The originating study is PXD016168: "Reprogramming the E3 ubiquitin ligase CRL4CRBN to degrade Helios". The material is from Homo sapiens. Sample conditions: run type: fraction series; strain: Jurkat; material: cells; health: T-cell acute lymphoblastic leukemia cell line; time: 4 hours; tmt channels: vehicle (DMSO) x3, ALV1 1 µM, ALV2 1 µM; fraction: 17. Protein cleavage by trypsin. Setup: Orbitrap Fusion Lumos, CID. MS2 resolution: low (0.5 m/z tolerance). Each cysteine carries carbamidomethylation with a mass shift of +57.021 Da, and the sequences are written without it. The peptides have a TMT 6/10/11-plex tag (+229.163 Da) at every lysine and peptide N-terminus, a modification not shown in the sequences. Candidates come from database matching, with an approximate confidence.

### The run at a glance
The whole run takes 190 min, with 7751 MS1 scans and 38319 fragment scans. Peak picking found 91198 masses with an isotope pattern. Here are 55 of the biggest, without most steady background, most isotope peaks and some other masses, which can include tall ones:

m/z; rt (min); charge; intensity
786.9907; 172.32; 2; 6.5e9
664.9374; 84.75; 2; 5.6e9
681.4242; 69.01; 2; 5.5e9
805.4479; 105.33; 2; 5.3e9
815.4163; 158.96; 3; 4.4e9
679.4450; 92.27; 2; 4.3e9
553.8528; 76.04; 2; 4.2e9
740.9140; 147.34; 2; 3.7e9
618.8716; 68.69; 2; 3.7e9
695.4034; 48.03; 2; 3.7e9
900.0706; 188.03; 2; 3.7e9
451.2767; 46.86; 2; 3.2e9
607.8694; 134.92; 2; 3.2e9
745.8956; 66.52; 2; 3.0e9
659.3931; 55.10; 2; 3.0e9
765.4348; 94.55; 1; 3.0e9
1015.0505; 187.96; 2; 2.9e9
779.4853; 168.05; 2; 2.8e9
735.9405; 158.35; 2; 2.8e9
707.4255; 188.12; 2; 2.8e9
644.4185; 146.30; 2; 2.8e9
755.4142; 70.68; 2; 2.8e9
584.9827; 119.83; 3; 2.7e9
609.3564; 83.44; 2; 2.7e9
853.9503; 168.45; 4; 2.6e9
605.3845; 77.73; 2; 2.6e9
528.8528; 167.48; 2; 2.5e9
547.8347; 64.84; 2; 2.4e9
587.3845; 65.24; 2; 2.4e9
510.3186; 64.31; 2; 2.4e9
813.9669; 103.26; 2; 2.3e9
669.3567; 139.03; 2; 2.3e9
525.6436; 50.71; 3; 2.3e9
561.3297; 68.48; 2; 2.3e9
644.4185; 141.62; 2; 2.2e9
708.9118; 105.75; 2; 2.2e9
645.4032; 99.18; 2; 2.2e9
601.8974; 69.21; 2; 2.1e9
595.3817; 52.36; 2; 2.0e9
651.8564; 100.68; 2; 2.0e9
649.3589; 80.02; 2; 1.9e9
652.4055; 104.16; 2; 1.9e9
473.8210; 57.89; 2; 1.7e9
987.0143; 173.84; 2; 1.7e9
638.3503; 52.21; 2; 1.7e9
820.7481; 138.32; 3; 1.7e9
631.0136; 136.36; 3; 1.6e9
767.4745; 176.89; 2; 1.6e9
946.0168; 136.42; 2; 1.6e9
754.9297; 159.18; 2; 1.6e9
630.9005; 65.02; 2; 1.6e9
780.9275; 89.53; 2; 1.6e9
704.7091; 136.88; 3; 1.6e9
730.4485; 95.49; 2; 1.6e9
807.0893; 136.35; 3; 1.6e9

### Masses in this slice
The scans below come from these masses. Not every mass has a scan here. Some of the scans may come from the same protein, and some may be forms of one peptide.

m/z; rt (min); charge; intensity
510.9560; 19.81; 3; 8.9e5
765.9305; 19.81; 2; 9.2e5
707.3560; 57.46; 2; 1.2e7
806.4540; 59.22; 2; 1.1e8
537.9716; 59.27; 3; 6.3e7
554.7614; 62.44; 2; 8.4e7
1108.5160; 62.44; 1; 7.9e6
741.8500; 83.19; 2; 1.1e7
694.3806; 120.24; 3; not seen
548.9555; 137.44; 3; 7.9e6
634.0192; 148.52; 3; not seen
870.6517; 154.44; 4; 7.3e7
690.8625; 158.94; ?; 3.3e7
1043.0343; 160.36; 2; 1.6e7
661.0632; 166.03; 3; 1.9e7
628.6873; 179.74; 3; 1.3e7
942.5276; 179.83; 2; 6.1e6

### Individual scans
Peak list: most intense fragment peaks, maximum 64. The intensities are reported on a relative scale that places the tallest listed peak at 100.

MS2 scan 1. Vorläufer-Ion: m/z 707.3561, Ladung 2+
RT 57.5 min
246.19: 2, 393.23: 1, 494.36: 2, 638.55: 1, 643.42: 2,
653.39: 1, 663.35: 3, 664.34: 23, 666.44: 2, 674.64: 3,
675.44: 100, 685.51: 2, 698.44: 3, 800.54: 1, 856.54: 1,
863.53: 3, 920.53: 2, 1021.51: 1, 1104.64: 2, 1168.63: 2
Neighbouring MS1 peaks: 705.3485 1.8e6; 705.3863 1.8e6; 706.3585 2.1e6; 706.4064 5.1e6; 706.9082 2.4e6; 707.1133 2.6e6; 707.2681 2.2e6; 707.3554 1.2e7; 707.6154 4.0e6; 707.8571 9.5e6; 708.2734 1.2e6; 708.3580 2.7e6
Call: YTPM(+15.99)FGPEAR
Confidence: 90%
Annotation: 246.19: y2 | 494.36: b2 | 698.44: precursor-H2O^2+ | 1168.63: b8

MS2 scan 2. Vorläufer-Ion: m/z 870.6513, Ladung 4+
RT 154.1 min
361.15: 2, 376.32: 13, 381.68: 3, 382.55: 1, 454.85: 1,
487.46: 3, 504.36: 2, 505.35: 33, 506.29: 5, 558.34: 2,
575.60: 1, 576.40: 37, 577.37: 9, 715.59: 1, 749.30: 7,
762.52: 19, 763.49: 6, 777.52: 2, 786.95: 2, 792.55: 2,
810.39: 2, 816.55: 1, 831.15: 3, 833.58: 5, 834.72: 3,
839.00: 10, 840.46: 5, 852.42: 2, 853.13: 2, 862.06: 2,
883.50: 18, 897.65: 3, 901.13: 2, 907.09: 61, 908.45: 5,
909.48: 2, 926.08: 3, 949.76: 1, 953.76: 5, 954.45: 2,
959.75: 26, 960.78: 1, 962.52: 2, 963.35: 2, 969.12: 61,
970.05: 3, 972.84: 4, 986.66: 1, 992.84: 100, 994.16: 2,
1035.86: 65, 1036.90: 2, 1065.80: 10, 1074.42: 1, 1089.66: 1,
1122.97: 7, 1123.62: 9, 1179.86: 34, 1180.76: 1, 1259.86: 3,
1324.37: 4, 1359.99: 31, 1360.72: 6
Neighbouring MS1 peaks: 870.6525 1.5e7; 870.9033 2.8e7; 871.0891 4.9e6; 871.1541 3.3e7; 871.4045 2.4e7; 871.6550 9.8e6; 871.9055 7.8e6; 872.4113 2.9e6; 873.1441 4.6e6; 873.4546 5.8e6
Call: HPEAEDPSAEHPWCAWDICEAWAEK
Confidence: 99%
Annotation: 376.32: y1 | 381.68: y4^2+ | 505.35: y2 | 506.29: y2 13C | 576.40: y3 | 577.37: y3 13C | 762.52: y4 | 763.49: y4 13C | 833.58: y5 | 834.72: y5 13C | 883.50: b20^3+ | 907.09: b21^3+ | 908.45: b6 | 909.48: b6 13C | 969.12: b22^3+ | 992.84: b23^3+ | 1035.86: b24^3+ | 1065.80: b16^2+ | 1122.97: b17^2+ | 1179.86: b18^2+ | 1259.86: b19^2+ | 1324.37: b20^2+ | 1359.99: b21^2+

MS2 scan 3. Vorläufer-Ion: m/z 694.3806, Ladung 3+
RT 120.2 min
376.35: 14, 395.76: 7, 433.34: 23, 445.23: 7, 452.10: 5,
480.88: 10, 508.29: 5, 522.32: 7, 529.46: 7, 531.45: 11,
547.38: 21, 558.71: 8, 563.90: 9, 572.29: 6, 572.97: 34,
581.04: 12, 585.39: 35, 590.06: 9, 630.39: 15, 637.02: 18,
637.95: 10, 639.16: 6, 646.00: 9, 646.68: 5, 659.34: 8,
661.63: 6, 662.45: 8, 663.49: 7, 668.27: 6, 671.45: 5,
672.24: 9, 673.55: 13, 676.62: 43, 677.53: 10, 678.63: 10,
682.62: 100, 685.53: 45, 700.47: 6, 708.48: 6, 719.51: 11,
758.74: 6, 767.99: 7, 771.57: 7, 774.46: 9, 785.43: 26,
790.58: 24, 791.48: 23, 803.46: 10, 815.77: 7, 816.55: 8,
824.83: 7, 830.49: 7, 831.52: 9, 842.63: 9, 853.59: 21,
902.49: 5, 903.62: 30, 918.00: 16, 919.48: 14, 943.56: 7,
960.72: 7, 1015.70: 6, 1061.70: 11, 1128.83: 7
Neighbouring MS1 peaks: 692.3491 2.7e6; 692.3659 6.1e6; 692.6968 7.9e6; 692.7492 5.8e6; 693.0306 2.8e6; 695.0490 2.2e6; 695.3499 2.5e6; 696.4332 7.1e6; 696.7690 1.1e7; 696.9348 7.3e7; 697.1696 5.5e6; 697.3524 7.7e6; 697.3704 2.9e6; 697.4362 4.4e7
Call: QFTLALGTTQDENGK
Confidence: 99%
Annotation: 376.35: y1 | 433.34: y2 | 480.88: b7^2+ | 529.46: y3-H2O | 531.45: b8^2+ | 547.38: y3 | 572.97: b9-H2O^2+ | 581.04: y9-H2O^2+ | 590.06: y9^2+ | 637.02: b10-H2O^2+ | 646.00: b10^2+ | 676.62: y4 | 677.53: y4 13C | 719.51: b4 | 767.99: b12^2+ | 774.46: y5-NH3 | 790.58: b5 | 791.48: y5 | 853.59: b14^2+ or y14-H2O^2+ | 902.49: y6-NH3 | 903.62: b6 | 919.48: y6 | 960.72: b7 | 1061.70: b8

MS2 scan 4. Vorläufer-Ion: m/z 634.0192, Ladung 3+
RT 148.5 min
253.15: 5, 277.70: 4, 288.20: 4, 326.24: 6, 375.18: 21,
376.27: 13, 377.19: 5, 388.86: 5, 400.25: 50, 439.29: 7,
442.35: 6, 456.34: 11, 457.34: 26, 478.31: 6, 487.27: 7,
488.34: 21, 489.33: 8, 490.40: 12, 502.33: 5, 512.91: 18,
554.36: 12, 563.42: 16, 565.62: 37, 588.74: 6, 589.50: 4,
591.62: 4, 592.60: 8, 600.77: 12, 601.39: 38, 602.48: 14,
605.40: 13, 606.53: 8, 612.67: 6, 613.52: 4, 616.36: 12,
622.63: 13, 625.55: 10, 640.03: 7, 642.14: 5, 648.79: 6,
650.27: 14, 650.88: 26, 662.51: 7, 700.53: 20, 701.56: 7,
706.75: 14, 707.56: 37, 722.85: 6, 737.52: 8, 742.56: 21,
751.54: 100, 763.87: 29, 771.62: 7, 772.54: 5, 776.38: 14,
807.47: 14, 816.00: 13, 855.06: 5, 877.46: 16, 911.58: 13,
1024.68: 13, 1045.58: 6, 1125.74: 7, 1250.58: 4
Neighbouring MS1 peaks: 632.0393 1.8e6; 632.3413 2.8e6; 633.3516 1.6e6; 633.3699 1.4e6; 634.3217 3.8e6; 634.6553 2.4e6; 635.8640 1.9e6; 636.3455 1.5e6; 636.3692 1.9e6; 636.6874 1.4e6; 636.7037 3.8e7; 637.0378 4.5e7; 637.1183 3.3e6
Call: LM(+15.99)DPPSNEAVLLSIR
Confidence: 90%
Annotation: 288.20: y2 | 375.18: y3 | 400.25: b5^2+ | 488.34: y4 | 489.33: y4 13C | 490.40: b2 | 565.62: b8^2+ | 600.77: b9^2+ | 601.39: y5 | 602.48: y5 13C | 605.40: b3 | 650.27: b10^2+ | 700.53: y6 | 701.56: y6 13C | 706.75: b11^2+ | 763.87: b12^2+ | 771.62: y7

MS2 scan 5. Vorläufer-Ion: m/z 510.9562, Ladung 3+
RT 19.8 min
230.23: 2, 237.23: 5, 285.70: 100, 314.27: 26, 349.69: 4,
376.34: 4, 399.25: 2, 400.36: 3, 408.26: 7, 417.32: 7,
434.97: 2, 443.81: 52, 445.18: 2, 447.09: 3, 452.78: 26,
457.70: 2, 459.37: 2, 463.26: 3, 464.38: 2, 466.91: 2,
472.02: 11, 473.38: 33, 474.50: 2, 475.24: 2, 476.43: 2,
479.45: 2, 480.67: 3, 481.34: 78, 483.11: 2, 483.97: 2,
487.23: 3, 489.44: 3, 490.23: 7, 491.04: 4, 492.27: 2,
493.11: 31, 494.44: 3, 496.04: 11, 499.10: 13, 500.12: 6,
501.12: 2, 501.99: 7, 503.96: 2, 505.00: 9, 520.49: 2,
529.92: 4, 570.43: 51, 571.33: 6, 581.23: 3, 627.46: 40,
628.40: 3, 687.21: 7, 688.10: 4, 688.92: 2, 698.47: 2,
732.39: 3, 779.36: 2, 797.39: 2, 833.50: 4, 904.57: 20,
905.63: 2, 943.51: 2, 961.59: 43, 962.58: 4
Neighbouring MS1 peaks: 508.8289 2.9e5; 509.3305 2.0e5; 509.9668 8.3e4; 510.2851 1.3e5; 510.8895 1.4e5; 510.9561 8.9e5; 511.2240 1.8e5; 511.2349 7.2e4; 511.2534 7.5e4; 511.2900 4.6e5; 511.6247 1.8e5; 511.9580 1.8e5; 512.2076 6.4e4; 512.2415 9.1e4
Call: TQGSETAGPPK
Confidence: 99%
Annotation: 237.23: y2^2+ | 285.70: y3^2+ | 314.27: y4^2+ | 349.69: y5^2+ | 376.34: y1 | 400.36: y6^2+ | 408.26: b6-H2O^2+ | 417.32: b6^2+ | 443.81: b7-H2O^2+ | 452.78: b7^2+ | 459.37: b2 | 473.38: y2 | 474.50: y2 13C | 481.34: b8^2+ | 505.00: precursor-H2O^3+ | 529.92: b9^2+ | 570.43: y3 | 571.33: y3 13C | 627.46: y4 | 628.40: y4 13C | 698.47: y5 | 732.39: b5 | 833.50: b6 | 904.57: b7 | 905.63: b7 13C | 943.51: b8-H2O | 961.59: b8 | 962.58: b8 13C

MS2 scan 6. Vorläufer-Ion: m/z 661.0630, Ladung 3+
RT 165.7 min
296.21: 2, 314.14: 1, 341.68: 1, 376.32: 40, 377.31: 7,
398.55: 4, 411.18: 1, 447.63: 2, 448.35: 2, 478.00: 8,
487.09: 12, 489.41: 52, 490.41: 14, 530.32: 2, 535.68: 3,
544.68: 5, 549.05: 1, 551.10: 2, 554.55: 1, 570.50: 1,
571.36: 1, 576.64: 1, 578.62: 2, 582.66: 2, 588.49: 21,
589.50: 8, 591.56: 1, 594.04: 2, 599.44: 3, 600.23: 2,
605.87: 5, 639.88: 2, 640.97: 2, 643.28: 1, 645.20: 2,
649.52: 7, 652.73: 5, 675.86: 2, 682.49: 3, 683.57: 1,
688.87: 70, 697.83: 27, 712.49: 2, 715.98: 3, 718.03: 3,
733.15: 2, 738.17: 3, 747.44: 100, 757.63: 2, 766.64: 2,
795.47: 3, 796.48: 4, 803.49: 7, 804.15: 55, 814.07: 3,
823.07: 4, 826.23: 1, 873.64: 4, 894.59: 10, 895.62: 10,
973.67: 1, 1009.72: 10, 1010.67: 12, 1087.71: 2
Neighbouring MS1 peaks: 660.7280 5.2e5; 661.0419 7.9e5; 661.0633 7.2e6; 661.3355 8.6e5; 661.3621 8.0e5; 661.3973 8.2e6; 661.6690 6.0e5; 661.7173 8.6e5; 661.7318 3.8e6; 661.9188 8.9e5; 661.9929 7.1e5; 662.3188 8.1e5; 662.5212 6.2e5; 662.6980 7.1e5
Call: PQNLLVDPDTAVLK
Confidence: 99%
Annotation: 376.32: y1 | 377.31: y1 13C | 478.00: y7-H2O^2+ | 487.09: y7^2+ | 489.41: y2 | 490.41: y2 13C | 588.49: y3 | 589.50: y3 13C | 682.49: b4 | 683.57: b4 13C | 688.87: b11-H2O^2+ | 697.83: b11^2+ or y11-H2O^2+ | 795.47: b5 | 803.49: b13^2+ | 894.59: b6 | 1009.72: b7

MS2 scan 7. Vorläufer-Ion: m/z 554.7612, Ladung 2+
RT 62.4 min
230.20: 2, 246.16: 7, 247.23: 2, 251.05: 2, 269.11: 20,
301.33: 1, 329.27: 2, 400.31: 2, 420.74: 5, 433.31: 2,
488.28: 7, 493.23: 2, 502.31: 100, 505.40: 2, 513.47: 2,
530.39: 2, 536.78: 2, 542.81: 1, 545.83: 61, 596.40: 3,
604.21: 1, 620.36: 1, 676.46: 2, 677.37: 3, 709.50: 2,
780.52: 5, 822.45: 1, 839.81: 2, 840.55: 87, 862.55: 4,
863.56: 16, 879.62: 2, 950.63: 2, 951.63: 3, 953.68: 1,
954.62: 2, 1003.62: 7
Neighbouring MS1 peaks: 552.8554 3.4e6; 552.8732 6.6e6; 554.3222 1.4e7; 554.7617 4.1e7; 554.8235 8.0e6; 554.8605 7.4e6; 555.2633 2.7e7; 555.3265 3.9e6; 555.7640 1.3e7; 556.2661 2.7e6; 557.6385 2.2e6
Call: FQDGYYS
Confidence: 99%
Annotation: 269.11: y2 | 488.28: b2-NH3 | 545.83: precursor-H2O^2+ | 677.37: b4 | 840.55: b5 | 1003.62: b6

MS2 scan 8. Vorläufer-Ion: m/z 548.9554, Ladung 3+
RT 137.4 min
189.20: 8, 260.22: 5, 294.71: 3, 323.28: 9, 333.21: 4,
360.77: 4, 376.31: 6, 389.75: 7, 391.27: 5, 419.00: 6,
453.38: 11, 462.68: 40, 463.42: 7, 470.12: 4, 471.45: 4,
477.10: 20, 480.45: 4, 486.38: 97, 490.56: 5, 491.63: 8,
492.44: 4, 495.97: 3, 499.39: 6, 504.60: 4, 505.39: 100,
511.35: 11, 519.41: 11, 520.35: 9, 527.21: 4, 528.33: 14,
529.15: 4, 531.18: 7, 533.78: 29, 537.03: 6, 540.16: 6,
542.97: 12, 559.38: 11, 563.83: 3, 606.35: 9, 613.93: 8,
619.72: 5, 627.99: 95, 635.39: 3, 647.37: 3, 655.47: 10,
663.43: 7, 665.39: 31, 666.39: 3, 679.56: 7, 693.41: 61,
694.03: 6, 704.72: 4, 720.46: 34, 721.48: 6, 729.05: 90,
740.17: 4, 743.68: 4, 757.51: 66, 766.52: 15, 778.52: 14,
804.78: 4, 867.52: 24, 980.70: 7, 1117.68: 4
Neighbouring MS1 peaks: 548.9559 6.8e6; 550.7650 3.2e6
Call: CSLNYICEK
Confidence: 95%
Annotation: 333.21: y3^2+ | 376.31: y1 | 389.75: y4^2+ | 471.45: y5^2+ | 505.39: y2 | 519.41: y6-H2O^2+ | 528.33: y6^2+ | 542.97: precursor-H2O^3+ | 635.39: b8^2+ | 647.37: y3-H2O | 665.39: y3 | 666.39: y3 13C | 778.52: y4 | 867.52: b5 | 980.70: b6

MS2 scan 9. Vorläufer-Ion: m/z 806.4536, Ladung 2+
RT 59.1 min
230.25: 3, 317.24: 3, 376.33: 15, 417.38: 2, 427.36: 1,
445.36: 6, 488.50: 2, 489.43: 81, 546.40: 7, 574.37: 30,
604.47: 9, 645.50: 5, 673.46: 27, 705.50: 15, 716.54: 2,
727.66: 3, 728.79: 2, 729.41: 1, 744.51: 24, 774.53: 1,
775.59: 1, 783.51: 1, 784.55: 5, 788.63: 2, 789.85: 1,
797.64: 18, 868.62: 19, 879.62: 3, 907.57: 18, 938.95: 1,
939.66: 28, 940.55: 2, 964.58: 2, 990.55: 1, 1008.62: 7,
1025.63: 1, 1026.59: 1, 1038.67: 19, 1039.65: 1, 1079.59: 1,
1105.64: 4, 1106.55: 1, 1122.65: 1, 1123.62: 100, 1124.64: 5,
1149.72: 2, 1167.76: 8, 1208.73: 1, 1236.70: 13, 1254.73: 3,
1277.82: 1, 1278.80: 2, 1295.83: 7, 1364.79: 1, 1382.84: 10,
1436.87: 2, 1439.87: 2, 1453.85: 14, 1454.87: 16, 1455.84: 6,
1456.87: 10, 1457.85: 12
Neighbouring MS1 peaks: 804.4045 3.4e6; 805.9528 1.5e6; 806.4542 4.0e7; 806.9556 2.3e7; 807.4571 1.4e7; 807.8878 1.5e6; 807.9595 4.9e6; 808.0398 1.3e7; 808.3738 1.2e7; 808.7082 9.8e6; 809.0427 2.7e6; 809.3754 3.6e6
Call: SQEVAYTDIK
Confidence: 99%
Annotation: 317.24: b1 | 376.33: y1 | 417.38: a2 | 427.36: b2-H2O | 445.36: b2 | 489.43: y2 | 546.40: a3 | 574.37: b3 | 604.47: y3 | 645.50: a4 | 673.46: b4 | 705.50: y4 | 744.51: b5 | 797.64: precursor-H2O^2+ | 868.62: y5 | 879.62: a6 | 907.57: b6 | 939.66: y6 | 940.55: y6 13C | 990.55: b7-H2O | 1008.62: b7 | 1038.67: y7 | 1039.65: y7 13C | 1105.64: b8-H2O | 1123.62: b8 | 1124.64: b8 13C | 1167.76: y8 | 1236.70: b9 | 1277.82: y9-H2O | 1295.83: y9

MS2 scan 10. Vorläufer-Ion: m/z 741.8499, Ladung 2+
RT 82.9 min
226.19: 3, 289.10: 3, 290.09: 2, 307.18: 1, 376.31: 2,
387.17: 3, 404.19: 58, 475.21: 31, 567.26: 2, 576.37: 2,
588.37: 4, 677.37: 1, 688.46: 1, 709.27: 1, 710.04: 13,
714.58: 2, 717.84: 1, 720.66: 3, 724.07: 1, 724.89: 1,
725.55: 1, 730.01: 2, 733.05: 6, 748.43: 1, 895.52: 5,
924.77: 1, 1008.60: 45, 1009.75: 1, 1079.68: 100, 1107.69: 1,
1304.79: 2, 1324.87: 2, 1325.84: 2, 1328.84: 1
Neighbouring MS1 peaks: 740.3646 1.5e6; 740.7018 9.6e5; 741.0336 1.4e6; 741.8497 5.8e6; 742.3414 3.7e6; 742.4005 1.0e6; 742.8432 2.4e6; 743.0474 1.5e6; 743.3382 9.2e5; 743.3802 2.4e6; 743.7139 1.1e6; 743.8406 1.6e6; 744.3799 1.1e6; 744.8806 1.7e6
Call: CGETAFIAPQC
Confidence: 99%
Annotation: 289.10: y2-H2O | 307.18: y2 | 387.17: y3-NH3 | 404.19: y3 | 475.21: y4 | 576.37: b3 | 588.37: y5 | 677.37: b4 | 733.05: precursor-H2O^2+ | 748.43: b5 | 895.52: b6 | 1008.60: b7 | 1009.75: b7 13C | 1079.68: b8 | 1304.79: b10

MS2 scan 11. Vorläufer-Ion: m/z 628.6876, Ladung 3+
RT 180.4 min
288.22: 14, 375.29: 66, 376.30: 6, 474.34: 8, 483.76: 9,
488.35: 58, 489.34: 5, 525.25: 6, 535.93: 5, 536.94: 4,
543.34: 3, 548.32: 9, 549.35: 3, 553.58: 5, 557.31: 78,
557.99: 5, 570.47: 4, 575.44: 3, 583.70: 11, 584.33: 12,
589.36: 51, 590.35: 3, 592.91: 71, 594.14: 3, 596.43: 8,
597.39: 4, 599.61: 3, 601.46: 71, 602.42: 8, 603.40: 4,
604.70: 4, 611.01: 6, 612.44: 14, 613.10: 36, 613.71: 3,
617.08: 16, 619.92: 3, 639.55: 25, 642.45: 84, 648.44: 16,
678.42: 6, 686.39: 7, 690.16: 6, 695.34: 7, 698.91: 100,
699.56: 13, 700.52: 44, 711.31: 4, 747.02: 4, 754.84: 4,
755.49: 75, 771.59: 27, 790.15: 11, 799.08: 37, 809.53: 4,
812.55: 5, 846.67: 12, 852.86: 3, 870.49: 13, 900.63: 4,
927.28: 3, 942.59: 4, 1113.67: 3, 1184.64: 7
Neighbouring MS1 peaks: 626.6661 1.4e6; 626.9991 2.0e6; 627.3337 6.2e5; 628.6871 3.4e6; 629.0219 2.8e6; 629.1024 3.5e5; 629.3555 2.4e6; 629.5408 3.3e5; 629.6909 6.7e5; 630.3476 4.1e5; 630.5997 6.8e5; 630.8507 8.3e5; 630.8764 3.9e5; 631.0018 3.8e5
Against scan 4, the neutral mass is about 15.99 Da lighter. Shared peaks include that scan's y2, y3, y4, y5 and y6. Moved by the same mass, divided by the ion's charge: that scan's b2 to 474.34, b3 to 589.36, b8^2+ to 557.31, b9^2+ to 592.91, b10^2+ to 642.45.
Call: LMDPPSNEAVLLSIR
Confidence: 99%
Annotation: 288.22: y2 | 375.29: y3 | 376.30: y3 13C | 474.34: b2 | 483.76: b7-H2O^2+ | 488.35: y4 | 489.34: y4 13C | 548.32: b8-H2O^2+ | 557.31: b8^2+ | 583.70: b9-H2O^2+ | 589.36: b3 | 590.35: b3 13C | 592.91: b9^2+ | 601.46: y5 | 602.42: y5 13C | 639.55: y12-H2O^2+ | 642.45: b10^2+ | 648.44: y12^2+ | 686.39: b4 | 698.91: b11^2+ | 700.52: y6 | 755.49: b12^2+ | 771.59: y7 or y14^2+ | 790.15: b13-H2O^2+ | 799.08: b13^2+ | 846.67: b14-H2O^2+ | 870.49: b6 | 900.63: y8 | 1113.67: b8 | 1184.64: b9

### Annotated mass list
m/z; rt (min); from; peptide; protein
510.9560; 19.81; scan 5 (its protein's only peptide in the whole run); TQGSETAGPPK; SURF6 (rests on one peptide)
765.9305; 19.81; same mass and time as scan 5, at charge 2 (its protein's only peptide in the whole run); TQGSETAGPPK; SURF6 (rests on one peptide)
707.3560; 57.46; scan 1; YTPM(+15.99)FGPEAR; SMPD4
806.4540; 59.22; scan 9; SQEVAYTDIK; GSK3A
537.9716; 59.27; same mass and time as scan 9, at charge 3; SQEVAYTDIK; GSK3A
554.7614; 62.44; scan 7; FQDGYYS; DHX36
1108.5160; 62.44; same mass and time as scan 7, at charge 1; FQDGYYS; DHX36
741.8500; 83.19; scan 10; CGETAFIAPQC; PAICS
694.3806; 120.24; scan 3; QFTLALGTTQDENGK; SMPD4
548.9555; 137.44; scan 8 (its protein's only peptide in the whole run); CSLNYICEK; STON1 (rests on one peptide)
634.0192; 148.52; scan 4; LM(+15.99)DPPSNEAVLLSIR; DHX36
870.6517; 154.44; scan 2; HPEAEDPSAEHPWCAWDICEAWAEK; GNL1
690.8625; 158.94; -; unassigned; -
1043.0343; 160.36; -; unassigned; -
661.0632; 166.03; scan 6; PQNLLVDPDTAVLK; GSK3A
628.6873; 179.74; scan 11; LMDPPSNEAVLLSIR; DHX36
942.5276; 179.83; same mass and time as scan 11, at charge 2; LMDPPSNEAVLLSIR; DHX36

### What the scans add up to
- Scans 1 and 3: 2 peptides of Sphingomyelin phosphodiesterase 4 (SMPD4, Q9NXE4). These scans cover residues 581-590 and 678-692 of its 866 residues.
- Scans 4, 7 and 11: 2 peptides of ATP-dependent DNA/RNA helicase DHX36 (DHX36, Q9H2U1). These scans cover residues 658-672 and 1002-1008 of its 1008 residues.
- Scans 6 and 9: 2 peptides of Glycogen synthase kinase-3 alpha (GSK3A, P49840). These scans cover residues 114-123 and 247-260 of its 483 residues.